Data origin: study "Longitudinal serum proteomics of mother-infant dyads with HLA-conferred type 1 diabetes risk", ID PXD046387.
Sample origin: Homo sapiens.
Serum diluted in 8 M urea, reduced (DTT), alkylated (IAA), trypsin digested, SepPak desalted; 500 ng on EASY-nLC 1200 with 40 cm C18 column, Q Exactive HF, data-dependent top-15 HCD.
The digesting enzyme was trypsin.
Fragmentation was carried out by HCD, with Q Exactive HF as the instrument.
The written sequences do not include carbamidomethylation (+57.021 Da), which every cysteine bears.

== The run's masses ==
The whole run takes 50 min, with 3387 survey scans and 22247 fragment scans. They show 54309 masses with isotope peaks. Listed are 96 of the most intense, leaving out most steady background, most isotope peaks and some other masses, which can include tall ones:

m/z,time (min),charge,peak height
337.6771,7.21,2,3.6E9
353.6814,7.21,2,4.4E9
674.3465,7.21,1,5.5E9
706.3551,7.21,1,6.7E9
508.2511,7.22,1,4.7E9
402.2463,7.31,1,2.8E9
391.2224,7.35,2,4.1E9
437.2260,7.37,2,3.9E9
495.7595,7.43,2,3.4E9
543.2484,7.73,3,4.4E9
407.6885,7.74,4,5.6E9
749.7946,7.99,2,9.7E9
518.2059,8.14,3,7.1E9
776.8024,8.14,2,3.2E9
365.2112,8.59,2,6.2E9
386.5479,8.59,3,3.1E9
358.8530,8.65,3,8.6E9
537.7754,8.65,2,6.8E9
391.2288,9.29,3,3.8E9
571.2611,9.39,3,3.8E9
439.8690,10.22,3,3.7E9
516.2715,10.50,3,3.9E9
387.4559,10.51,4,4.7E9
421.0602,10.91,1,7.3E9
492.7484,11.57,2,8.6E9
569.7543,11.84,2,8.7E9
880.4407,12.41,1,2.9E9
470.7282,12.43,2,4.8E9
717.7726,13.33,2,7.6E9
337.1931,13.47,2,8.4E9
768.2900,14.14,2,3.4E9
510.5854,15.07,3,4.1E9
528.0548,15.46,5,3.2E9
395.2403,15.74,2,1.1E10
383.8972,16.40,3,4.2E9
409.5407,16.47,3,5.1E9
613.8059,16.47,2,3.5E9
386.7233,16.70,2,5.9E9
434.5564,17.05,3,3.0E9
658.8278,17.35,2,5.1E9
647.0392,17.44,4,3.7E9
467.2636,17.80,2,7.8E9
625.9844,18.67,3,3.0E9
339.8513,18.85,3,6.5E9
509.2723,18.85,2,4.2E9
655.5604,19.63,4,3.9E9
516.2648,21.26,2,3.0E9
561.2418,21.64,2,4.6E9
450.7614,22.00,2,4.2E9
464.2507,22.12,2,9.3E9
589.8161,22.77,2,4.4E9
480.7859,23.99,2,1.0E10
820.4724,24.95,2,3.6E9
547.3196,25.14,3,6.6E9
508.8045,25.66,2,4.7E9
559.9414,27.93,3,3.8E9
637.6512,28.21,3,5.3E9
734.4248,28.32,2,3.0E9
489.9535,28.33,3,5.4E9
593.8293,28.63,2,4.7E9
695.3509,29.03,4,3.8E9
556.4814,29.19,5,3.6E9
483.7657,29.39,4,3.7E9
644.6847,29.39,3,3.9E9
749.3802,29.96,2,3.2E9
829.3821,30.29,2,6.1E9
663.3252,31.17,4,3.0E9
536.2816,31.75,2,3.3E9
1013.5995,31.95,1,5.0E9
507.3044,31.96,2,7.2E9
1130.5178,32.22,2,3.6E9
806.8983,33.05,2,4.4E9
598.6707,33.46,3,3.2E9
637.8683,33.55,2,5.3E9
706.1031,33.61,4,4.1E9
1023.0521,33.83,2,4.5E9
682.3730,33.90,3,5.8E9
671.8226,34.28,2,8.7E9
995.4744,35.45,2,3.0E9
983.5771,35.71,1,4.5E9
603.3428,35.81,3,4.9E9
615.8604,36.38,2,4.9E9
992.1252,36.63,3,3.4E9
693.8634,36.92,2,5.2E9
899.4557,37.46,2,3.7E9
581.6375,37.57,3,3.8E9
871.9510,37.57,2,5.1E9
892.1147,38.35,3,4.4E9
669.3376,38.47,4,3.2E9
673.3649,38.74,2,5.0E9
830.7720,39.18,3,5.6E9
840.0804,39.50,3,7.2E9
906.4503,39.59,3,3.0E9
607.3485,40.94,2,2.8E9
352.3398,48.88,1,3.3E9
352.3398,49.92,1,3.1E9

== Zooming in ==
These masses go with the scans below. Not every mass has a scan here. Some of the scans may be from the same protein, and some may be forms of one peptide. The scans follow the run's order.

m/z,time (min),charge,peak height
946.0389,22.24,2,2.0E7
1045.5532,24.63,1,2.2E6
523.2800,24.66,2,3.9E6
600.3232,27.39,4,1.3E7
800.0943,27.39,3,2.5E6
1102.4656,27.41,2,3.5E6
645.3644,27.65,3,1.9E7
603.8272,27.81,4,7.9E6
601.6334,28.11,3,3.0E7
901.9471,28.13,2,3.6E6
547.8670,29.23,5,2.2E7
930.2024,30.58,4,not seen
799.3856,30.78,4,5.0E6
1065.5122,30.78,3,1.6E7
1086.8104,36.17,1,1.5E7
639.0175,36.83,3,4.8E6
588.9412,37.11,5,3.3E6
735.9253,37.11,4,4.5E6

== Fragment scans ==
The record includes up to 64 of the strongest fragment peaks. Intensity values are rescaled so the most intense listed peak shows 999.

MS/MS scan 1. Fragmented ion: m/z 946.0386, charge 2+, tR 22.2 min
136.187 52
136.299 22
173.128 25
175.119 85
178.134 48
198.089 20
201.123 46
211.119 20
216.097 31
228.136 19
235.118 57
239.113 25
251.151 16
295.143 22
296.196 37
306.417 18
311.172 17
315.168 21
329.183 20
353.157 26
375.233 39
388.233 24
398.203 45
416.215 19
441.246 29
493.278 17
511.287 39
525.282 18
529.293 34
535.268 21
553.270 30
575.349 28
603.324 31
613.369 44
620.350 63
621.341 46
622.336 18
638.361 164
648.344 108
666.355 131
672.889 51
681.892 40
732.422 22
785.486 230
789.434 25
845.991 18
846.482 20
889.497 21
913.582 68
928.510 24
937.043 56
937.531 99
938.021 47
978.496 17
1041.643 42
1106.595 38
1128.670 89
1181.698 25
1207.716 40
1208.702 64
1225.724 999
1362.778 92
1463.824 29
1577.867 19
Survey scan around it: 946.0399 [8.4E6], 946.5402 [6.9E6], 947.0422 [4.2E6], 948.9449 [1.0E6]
Sequence: LSINTHPSQKPLSITVR 99%
Ions assigned: {"1225.724": "y11+", "785.486": "y7+", "638.361": "a6+", "666.355": "b6+", "648.344": "b6-H2O+", "937.531": "prec-NH3++", "1362.778": "y12+", "1128.670": "y10+", "175.119": "y1+", "913.582": "y8+", "1208.702": "y11-NH3+", "235.118": "internal HP", "937.043": "prec-H2O++", "672.889": "y12-H2O++", "201.123": "b2+", "613.369": "y11++", "1041.643": "y9+", "681.892": "y12++", "1207.716": "y11-H2O+", "375.233": "y3+", "511.287": "b5-H2O+", "1106.595": "b10+", "296.196": "b3-H2O+", "529.293": "b5+", "216.097": "internal NT", "1463.824": "y13+", "441.246": "internal PSQK", "575.349": "y5+", "353.157": "internal NTH", "173.128": "a2+", "789.434": "y14++", "239.113": "internal TH", "732.422": "y13++", "315.168": "internal SIN", "889.497": "y16++", "198.089": "internal NT-H2O", "329.183": "internal INT", "211.119": "internal TH-CO", "228.136": "internal IN", "416.215": "internal SINT", "1577.867": "y14+", "845.991": "y15++", "311.172": "internal INT-H2O", "978.496": "b9+"}

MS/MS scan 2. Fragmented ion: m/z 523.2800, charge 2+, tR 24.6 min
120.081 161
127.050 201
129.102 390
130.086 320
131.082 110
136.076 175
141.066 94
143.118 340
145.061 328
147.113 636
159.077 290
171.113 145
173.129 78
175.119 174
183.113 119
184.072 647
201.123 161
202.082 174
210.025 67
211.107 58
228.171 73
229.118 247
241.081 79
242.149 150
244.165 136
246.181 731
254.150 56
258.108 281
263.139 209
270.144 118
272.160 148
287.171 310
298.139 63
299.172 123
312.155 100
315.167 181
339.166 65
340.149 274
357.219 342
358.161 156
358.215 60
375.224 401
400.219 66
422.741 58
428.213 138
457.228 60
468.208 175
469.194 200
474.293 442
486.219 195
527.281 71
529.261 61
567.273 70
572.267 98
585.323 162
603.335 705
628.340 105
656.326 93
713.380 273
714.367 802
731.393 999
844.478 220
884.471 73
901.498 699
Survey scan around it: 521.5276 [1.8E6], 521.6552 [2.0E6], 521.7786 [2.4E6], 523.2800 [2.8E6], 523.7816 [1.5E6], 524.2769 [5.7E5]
Sequence: (carb)-TGLQEVEVK 90%
Ions assigned: {"731.393": "y6+", "714.367": "y6-NH3+", "246.181": "y2+", "603.335": "y5+", "901.498": "y8+", "184.072": "b2-H2O+", "147.113": "y1+", "474.293": "y4+", "375.224": "y3+", "129.102": "y1-H2O+", "143.118": "internal GL-CO", "145.061": "b1+", "130.086": "y1-NH3+", "287.171": "a3+", "258.108": "internal QE", "340.149": "internal EVE-H2O", "713.380": "y6-H2O+", "229.118": "internal EV", "844.478": "y7+", "486.219": "internal QEVE", "315.167": "b3+", "202.082": "b2+", "585.323": "y5-H2O+", "201.123": "internal EV-CO", "358.161": "internal EVE", "242.149": "internal LQ", "171.113": "internal GL", "428.213": "internal GLQE", "299.172": "internal GLQ", "572.267": "b5+", "228.171": "y2-H2O+", "884.471": "y8-NH3+", "457.228": "internal EVEV", "211.107": "internal EV-H2O", "422.741": "y7++"}

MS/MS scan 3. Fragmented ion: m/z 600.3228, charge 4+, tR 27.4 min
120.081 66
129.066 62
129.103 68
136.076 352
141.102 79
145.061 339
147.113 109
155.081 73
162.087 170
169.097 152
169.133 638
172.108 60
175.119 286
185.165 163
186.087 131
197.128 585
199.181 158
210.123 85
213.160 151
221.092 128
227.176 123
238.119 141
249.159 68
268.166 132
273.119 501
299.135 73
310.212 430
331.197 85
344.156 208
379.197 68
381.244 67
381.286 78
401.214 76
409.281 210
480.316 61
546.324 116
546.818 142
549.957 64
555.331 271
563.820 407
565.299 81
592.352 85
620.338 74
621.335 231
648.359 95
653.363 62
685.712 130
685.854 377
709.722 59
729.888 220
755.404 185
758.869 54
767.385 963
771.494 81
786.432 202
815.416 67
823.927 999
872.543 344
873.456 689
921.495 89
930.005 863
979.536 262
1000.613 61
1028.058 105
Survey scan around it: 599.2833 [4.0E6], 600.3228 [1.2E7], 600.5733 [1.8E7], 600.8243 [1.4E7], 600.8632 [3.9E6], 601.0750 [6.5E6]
Sequence: SGQAPVLVIYEDSKRPSGIPER 99%
Ions assigned: {"823.927": "y14++", "767.385": "y13++", "930.005": "y16++", "873.456": "y15++", "169.133": "internal PV-CO", "197.128": "internal PV", "273.119": "b3+", "310.212": "internal PVL", "563.820": "y10++", "685.854": "y12++", "136.076": "Imm-Y", "145.061": "b2+", "175.119": "y1+", "979.536": "y17++", "621.335": "y11++", "409.281": "internal PVLV", "344.156": "b4+", "755.404": "y7+", "185.165": "internal VL-CO", "169.097": "internal AP", "213.160": "internal VL", "268.166": "internal APV", "186.087": "internal GQ", "685.712": "y18+++", "1028.058": "y18++", "921.495": "y16-NH3++", "141.102": "internal AP-CO", "401.214": "y3+", "620.338": "y16+++", "815.416": "y14-NH3++", "653.363": "b7+", "758.869": "y13-NH3++"}

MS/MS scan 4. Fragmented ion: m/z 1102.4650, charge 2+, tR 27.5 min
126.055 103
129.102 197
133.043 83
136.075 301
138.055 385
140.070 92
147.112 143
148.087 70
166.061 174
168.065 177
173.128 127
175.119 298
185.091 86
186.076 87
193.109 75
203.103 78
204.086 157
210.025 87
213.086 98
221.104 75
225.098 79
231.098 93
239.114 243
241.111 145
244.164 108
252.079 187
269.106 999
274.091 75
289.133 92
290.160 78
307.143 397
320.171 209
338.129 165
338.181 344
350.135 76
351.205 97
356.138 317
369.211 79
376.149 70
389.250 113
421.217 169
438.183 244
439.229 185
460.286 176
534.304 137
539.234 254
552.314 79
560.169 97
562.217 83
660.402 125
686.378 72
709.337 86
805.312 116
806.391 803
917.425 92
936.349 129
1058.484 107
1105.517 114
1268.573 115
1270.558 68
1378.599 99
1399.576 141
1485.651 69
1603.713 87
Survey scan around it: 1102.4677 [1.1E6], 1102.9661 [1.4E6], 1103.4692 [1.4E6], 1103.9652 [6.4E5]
Sequence: MHSMNGFMYGNQPGLTMCK 99%
Ions assigned: {"269.106": "b2+", "806.391": "y7+", "307.143": "y2+", "356.138": "b3+", "136.075": "Imm-Y", "539.234": "y4+", "438.183": "y3+", "129.102": "y1-H2O+", "338.129": "b3-H2O+", "241.111": "a2+", "147.112": "y1+", "936.349": "b8+", "805.312": "b7+", "1268.573": "y11+", "1105.517": "y10+", "917.425": "y8-NH3+", "289.133": "y2-H2O+", "1603.713": "y14+", "709.337": "y6+", "133.043": "Imm-C(cam)", "225.098": "internal HS", "369.211": "internal PGLT"}

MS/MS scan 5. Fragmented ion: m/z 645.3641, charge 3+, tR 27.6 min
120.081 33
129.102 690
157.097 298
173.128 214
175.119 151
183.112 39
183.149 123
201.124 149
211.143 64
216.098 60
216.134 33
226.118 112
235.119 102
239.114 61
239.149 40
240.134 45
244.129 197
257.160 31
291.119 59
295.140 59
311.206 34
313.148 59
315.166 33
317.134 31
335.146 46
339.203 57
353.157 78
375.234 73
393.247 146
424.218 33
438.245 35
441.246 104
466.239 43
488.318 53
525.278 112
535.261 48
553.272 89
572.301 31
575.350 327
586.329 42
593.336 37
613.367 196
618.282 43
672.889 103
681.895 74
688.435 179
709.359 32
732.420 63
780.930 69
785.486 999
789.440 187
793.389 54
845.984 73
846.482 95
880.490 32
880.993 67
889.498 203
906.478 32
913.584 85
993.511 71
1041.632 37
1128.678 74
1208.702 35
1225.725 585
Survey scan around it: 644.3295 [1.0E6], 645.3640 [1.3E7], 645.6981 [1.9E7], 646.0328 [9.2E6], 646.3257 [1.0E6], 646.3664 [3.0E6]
Relative to scan 1, this peptide measures about 43.01 Da heavier. The peaks in common include scan 1's y10+, y11+, y11++, y12++, y13++, y14++, y15++ and y16++. Shifted by that mass: that scan's b2+ to 244.129, b5+ to 572.301, b6+ to 709.359.
Sequence: (carb)-LSINTHPSQKPLSITVR 90%
Ions assigned: {"785.486": "y7+", "129.102": "a1+", "1225.725": "y11+", "575.350": "y5+", "157.097": "b1+", "173.128": "internal SI-CO", "889.498": "y16++", "244.129": "b2+", "613.367": "y11++", "789.440": "y14++", "688.435": "y6+", "175.119": "y1+", "201.124": "internal SI", "393.247": "y7++", "183.149": "internal PL-CO", "226.118": "b2-H2O+", "441.246": "internal PSQK", "672.889": "y12-H2O++", "235.119": "internal HP", "846.482": "y15++ isotope", "913.584": "y8+", "353.157": "internal NTH", "681.895": "y12++", "1128.678": "y10+", "375.234": "y3+", "845.984": "y15++", "780.930": "y14-NH3++", "880.993": "y16-NH3++", "211.143": "internal PL", "732.420": "y13++", "239.114": "internal TH", "216.098": "internal NT", "313.148": "internal PSQ", "295.140": "internal PSQ-H2O", "339.203": "b3-H2O+", "488.318": "y4+", "335.146": "internal NTH-H2O", "466.239": "internal INTH", "183.112": "internal SI-H2O", "1041.632": "y9+", "593.336": "y16+++", "1208.702": "y11-NH3+", "216.134": "a2+", "315.166": "internal SIN", "880.490": "b16++", "709.359": "b6+", "257.160": "y2-NH3+", "572.301": "b5+"}

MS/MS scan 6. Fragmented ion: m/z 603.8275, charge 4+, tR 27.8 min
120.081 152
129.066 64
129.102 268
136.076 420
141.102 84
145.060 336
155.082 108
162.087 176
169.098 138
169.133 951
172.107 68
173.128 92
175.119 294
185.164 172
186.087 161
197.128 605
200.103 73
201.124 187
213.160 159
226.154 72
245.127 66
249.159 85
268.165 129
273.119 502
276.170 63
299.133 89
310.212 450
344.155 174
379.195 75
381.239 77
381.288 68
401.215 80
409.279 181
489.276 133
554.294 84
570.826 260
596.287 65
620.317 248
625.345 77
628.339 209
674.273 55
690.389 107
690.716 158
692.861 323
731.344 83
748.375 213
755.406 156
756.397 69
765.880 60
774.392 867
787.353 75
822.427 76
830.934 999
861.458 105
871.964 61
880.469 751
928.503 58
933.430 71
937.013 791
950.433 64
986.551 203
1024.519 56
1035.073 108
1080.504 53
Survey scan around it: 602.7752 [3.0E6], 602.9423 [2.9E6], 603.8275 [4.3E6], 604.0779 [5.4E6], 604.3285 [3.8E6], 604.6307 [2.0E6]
Sequence: SGQAPVLVIYEDSKR(me)PSGIPER 45% / SGQAPVLVIYEDSK(me)RPSGIPER 40%
Ions assigned for the first candidate: {"830.934": "y14++", "169.133": "internal PV-CO", "774.392": "y13++", "937.013": "y16++", "880.469": "y15++", "197.128": "internal PV", "273.119": "b3+", "310.212": "internal PVL", "136.076": "Imm-Y", "145.060": "b2+", "692.861": "y12++", "175.119": "y1+", "570.826": "y10++", "628.339": "y11++", "986.551": "y17++", "409.279": "internal PVLV", "344.155": "b4+", "185.164": "internal VL-CO", "186.087": "internal GQ", "213.160": "internal VL", "755.406": "y7+", "169.098": "internal AP", "268.165": "internal APV", "1035.073": "y18++", "690.389": "y18+++", "554.294": "y14+++", "141.102": "internal AP-CO", "401.215": "y3+", "822.427": "y14-NH3++", "200.103": "internal QA", "172.107": "internal QA-CO", "245.127": "a3+", "871.964": "y15-NH3++", "765.880": "y13-NH3++", "928.503": "y16-NH3++"}

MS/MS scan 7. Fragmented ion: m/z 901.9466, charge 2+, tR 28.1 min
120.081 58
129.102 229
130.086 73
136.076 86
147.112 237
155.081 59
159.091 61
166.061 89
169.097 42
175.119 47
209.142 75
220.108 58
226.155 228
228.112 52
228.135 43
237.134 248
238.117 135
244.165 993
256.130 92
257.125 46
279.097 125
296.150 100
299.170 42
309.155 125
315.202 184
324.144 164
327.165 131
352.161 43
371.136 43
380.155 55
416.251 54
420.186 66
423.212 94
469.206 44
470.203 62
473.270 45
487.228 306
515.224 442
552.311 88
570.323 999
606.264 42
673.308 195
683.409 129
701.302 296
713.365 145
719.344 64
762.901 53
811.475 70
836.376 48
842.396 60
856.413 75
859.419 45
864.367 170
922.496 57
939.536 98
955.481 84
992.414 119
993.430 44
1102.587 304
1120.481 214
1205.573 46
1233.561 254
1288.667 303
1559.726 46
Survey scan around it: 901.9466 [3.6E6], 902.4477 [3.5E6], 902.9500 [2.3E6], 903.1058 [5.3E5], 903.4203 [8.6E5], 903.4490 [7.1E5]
Sequence: YDVHWYQQLPGTAPK 99%
Ions assigned: {"570.323": "y6+", "244.165": "y2+", "515.224": "b4+", "487.228": "a4+", "1102.587": "y10+", "1288.667": "y11+", "701.302": "b5+", "1233.561": "b9+", "237.134": "internal VH", "147.112": "y1+", "129.102": "y1-H2O+", "226.155": "y2-H2O+", "1120.481": "b8+", "673.308": "a5+", "315.202": "y3+", "864.367": "b6+", "324.144": "internal HW", "713.365": "y12++", "238.117": "internal PGT-H2O", "327.165": "internal PGTA", "683.409": "y7+", "279.097": "b2+", "296.150": "internal HW-CO", "423.212": "internal VHW", "256.130": "internal PGT", "552.311": "y6-H2O+", "136.076": "Imm-Y", "209.142": "internal VH-CO", "130.086": "y1-NH3+", "420.186": "internal YQQ", "159.091": "Imm-W", "155.081": "internal PG", "922.496": "y9-NH3+", "416.251": "y4+", "762.901": "y13++", "836.376": "a6+", "1559.726": "b13+", "257.125": "internal QQ", "1205.573": "a9+", "473.270": "y5+", "352.161": "internal DVH", "606.264": "internal WYQQ", "169.097": "internal AP"}

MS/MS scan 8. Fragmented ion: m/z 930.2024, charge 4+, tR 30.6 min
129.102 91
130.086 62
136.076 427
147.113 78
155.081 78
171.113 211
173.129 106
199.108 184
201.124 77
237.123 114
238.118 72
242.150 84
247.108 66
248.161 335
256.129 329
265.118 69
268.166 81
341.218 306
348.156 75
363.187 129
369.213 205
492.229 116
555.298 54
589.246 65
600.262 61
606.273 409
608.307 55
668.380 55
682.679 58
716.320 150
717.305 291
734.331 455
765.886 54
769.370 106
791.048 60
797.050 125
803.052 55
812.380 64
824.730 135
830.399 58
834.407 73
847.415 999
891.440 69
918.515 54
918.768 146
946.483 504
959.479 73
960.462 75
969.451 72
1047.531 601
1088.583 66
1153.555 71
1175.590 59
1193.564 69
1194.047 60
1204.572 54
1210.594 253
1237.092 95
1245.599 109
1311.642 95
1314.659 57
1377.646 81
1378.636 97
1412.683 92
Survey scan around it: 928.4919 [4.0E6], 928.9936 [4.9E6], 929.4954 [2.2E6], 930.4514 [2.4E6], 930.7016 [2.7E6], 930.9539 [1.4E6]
Sequence: TPGIWLLHCHVTDHIHAGMETTYTVLQNEDTK 99%
Ions assigned: {"847.415": "y7+", "1047.531": "y9+", "946.483": "y8+", "734.331": "y6+", "136.076": "Imm-Y", "606.273": "y5+", "248.161": "y2+", "256.129": "b3+", "341.218": "a4+", "717.305": "y6-NH3+", "1210.594": "y10+", "171.113": "a2+", "369.213": "b4+", "199.108": "b2+", "716.320": "y6-H2O+", "363.187": "y3+", "492.229": "y4+", "237.123": "internal TY-CO", "1245.599": "b22-H2O++", "769.370": "b20+++", "173.129": "internal VT-CO", "1311.642": "y11+", "1412.683": "y12+", "129.102": "y1-H2O+", "242.150": "internal LQ", "268.166": "internal PGI", "1377.646": "b24-H2O++", "147.113": "y1+", "155.081": "internal PG", "201.124": "internal VT", "959.479": "b16++", "834.407": "b14++", "238.118": "b3-H2O+", "969.451": "y17++", "1153.555": "b20++", "1193.564": "y10-NH3+", "265.118": "internal TY", "247.108": "internal TY-H2O", "589.246": "y5-NH3+", "130.086": "y1-NH3+", "1194.047": "y21-NH3++", "682.679": "b18+++", "608.307": "b10++", "668.380": "b6+", "803.052": "b21+++", "918.515": "b8+", "765.886": "b13++"}

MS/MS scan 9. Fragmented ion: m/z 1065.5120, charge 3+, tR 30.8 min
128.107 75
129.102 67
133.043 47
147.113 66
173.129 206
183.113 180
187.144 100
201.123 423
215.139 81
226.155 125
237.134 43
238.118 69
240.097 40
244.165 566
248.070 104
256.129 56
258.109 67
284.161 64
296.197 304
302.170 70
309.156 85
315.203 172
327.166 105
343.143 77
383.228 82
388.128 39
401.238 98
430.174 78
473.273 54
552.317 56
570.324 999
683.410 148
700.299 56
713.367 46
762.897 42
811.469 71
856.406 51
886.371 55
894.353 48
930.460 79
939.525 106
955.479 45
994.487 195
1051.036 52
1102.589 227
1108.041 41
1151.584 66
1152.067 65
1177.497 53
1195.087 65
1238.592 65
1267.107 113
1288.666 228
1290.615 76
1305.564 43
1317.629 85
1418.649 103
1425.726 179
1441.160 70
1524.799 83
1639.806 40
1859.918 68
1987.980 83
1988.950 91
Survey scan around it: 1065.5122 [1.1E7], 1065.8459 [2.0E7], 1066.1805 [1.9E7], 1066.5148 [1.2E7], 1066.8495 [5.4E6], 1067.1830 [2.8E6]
Relative to scan 7, the neutral mass is about 1391.64 Da heavier. Recurring here: that scan's y3+, y5+, y6+, y7+, y10+, y11+, y12++ and y13++.
Sequence: VTISCTGSSSNIGAGYDVHWYQQLPGTAPK 99%
Ions assigned: {"570.324": "y6+", "244.165": "y2+", "201.123": "b2+", "296.197": "b3-H2O+", "1288.666": "y11+", "1102.589": "y10+", "173.129": "a2+", "994.487": "y18++", "183.113": "b2-H2O+", "1425.726": "y12+", "315.203": "y3+", "683.410": "y7+", "226.155": "y2-H2O+", "1267.107": "y24++", "939.525": "y9+", "327.166": "internal PGTA", "248.070": "internal SC", "187.144": "internal TI-CO", "401.238": "b4+", "1317.629": "y25++", "1524.799": "y13+", "1987.980": "y18+", "383.228": "b4-H2O+", "215.139": "internal TI", "930.460": "y16++", "811.469": "y8+", "302.170": "internal TIS", "1441.160": "y27++", "238.118": "internal PGT-H2O", "1859.918": "y16+", "129.102": "y1-H2O+", "147.113": "y1+", "1151.584": "y21++", "1195.087": "y22++", "1238.592": "y23++", "284.161": "internal TIS-H2O", "256.129": "internal PGT", "552.317": "y6-H2O+", "473.273": "y5+", "1051.036": "y19++", "133.043": "Imm-C(cam)", "713.367": "y12++", "237.134": "internal VH", "762.897": "y13++", "1108.041": "y20++", "1639.806": "y14+"}

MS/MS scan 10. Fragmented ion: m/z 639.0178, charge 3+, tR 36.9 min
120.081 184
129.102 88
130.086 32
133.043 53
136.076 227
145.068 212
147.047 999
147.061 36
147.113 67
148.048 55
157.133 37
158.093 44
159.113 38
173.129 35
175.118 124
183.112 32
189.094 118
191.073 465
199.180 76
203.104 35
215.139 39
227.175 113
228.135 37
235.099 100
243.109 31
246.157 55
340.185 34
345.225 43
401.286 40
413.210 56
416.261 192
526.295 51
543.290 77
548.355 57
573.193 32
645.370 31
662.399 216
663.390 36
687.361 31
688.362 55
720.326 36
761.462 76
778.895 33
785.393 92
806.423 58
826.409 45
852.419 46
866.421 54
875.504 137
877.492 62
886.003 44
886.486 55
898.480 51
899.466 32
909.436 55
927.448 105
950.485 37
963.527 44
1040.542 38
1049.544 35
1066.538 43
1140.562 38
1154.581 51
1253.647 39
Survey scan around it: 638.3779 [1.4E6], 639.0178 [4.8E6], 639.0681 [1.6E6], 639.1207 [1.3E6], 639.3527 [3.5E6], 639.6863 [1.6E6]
Sequence: (carb)-TELRPGETLNVNFLLR 80%
Ions assigned: {"662.399": "y5+", "120.081": "Imm-F", "875.504": "y7+", "175.118": "y1+", "927.448": "b8+", "543.290": "b4+", "761.462": "y6+", "877.492": "y15-NH3++", "548.355": "y4+", "909.436": "b8-H2O+", "1154.581": "b10+", "826.409": "b7+", "886.003": "y15++", "158.093": "y1-NH3+", "401.286": "y3+", "1253.647": "b11+", "1040.542": "b9+", "340.185": "b6-H2O++", "645.370": "y5-NH3+"}

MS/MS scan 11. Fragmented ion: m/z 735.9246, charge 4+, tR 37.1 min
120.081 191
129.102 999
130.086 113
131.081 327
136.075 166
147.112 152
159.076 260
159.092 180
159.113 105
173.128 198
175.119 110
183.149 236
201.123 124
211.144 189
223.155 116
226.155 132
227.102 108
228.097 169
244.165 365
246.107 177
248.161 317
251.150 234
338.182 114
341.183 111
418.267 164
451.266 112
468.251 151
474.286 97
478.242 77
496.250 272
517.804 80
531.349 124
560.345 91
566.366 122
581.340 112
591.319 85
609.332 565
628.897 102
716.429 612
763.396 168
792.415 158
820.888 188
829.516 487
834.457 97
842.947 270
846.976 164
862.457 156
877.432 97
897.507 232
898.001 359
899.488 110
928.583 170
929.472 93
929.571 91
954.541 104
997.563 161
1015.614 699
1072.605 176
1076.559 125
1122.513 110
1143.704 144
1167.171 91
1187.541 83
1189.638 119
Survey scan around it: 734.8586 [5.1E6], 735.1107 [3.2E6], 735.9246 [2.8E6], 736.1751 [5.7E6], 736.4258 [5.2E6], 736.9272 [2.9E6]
Sequence: SASLHLPKLSITGTYDLKSVLGQLGITK 99%
Ions assigned: {"129.102": "y1-H2O+", "1015.614": "y10+", "716.429": "y7+", "609.332": "b6+", "829.516": "y8+", "898.001": "y17++ isotope", "131.081": "a2+", "248.161": "y2+", "496.250": "b5+", "842.947": "b16++", "159.076": "b2+", "183.149": "internal LP-CO", "251.150": "internal LH", "897.507": "y17++", "211.144": "internal LP", "246.107": "b3+", "928.583": "y9+", "228.097": "b3-H2O+", "136.075": "Imm-Y", "418.267": "y4+", "846.976": "y16++", "997.563": "y19++", "147.112": "y1+", "1143.704": "y11+", "226.155": "internal PK", "531.349": "y5+", "201.123": "y4-NH3++", "223.155": "internal LH-CO", "338.182": "internal SLH", "130.086": "y1-NH3+", "451.266": "internal SLHL", "581.340": "a6+", "341.183": "b4-H2O+", "899.488": "b17++", "954.541": "b18-H2O++", "628.897": "y12++", "474.286": "b9++", "929.571": "b9-H2O+", "591.319": "b6-H2O+", "517.804": "b10++", "478.242": "b5-H2O+"}

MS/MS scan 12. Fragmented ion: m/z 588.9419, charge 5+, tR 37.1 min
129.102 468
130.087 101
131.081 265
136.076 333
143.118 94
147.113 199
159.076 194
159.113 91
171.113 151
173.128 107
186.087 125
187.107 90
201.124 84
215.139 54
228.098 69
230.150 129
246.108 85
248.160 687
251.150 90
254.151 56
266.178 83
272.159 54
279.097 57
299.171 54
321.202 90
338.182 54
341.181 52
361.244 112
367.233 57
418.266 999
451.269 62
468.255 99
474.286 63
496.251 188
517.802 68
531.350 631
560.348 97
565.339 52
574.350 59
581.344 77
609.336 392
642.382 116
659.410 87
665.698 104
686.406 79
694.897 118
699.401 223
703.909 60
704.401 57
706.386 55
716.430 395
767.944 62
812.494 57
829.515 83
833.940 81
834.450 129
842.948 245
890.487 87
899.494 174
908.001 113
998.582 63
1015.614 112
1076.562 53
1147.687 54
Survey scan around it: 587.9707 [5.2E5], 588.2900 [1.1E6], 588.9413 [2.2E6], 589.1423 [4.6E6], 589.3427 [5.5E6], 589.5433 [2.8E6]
Same neutral mass as scan 11, in a different charge state and at about the same time. The peaks in common include scan 11's b17++, y1+, y2+, y4+, y5+, y7+, y8+ and y10+.
Sequence: SASLHLPKLSITGTYDLKSVLGQLGITK 99%
Ions assigned: {"418.266": "y4+", "248.160": "y2+", "531.350": "y5+", "129.102": "y1-H2O+", "716.430": "y7+", "609.336": "b6+", "136.076": "Imm-Y", "131.081": "a2+", "842.948": "b16++", "699.401": "y7-NH3+", "147.113": "y1+", "159.076": "b2+", "496.251": "b5+", "899.494": "b17++", "171.113": "internal LG", "230.150": "y2-H2O+", "186.087": "internal GQ", "694.897": "b14-H2O++", "642.382": "y6-NH3+", "361.244": "y3+", "1015.614": "y10+", "130.087": "y1-NH3+", "468.255": "a5+", "143.118": "internal LG-CO", "159.113": "internal SV-CO", "187.107": "internal SV", "251.150": "internal LH", "321.202": "y6-H2O++", "659.410": "y6+", "890.487": "b17-H2O++", "246.108": "b3+", "201.124": "y4-NH3++", "266.178": "y5++", "829.515": "y8+", "833.940": "b16-H2O++", "686.406": "y13++", "581.344": "a6+", "228.098": "b3-H2O+", "517.802": "b10++", "998.582": "y10-NH3+", "474.286": "b9++", "767.944": "y14++", "451.269": "internal SLHL", "703.909": "b14++", "574.350": "b11++", "812.494": "y8-NH3+", "279.097": "internal YD", "254.151": "internal ASL-H2O", "706.386": "b7+", "338.182": "internal SLH", "215.139": "internal IT", "1147.687": "b11+", "272.159": "internal ASL", "299.171": "internal LGQ", "565.339": "b11-H2O++", "341.181": "b4-H2O+"}

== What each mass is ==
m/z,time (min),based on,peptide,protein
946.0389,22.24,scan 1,LSINTHPSQKPLSITVR,C3
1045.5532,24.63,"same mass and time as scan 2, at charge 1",(carb)-TGLQEVEVK,C3
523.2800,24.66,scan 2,(carb)-TGLQEVEVK,C3
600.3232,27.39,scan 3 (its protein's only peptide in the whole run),SGQAPVLVIYEDSKRPSGIPER,IGLV3-10 (rests on one peptide)
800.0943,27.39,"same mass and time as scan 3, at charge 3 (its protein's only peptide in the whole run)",SGQAPVLVIYEDSKRPSGIPER,IGLV3-10 (rests on one peptide)
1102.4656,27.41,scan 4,MHSMNGFMYGNQPGLTMCK,CP
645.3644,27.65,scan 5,(carb)-LSINTHPSQKPLSITVR,C3
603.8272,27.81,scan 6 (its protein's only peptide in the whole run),SGQAPVLVIYEDSKR(me)PSGIPER (site uncertain),IGLV3-10 (rests on one peptide)
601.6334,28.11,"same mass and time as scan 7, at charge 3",YDVHWYQQLPGTAPK,IGLV1-40
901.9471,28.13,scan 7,YDVHWYQQLPGTAPK,IGLV1-40
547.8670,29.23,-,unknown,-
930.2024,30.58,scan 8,TPGIWLLHCHVTDHIHAGMETTYTVLQNEDTK,CP
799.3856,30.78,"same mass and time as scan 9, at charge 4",VTISCTGSSSNIGAGYDVHWYQQLPGTAPK,IGLV1-40
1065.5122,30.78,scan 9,VTISCTGSSSNIGAGYDVHWYQQLPGTAPK,IGLV1-40
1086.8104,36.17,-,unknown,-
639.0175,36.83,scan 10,(carb)-TELRPGETLNVNFLLR (uncertain),"C3, if the peptide is right"
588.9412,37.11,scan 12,SASLHLPKLSITGTYDLKSVLGQLGITK,SERPINA1
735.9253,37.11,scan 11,SASLHLPKLSITGTYDLKSVLGQLGITK,SERPINA1

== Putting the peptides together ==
- Scans 1, 2 and 5: 2 peptides of Complement C3 (C3, P01024). These scans cover residues 409-425 and 905-913 of its 1663 residues. Scan 10 may belong here too.
- Scans 4 and 8: 2 peptides of Ceruloplasmin (CP, P00450). These scans cover residues 620-638 and 1032-1063 of its 1065 residues.
- Scans 7 and 9: 2 peptides of Immunoglobulin lambda variable 1-40 (IGLV1-40, P01703). These scans cover residues 37-66 of its 118 residues.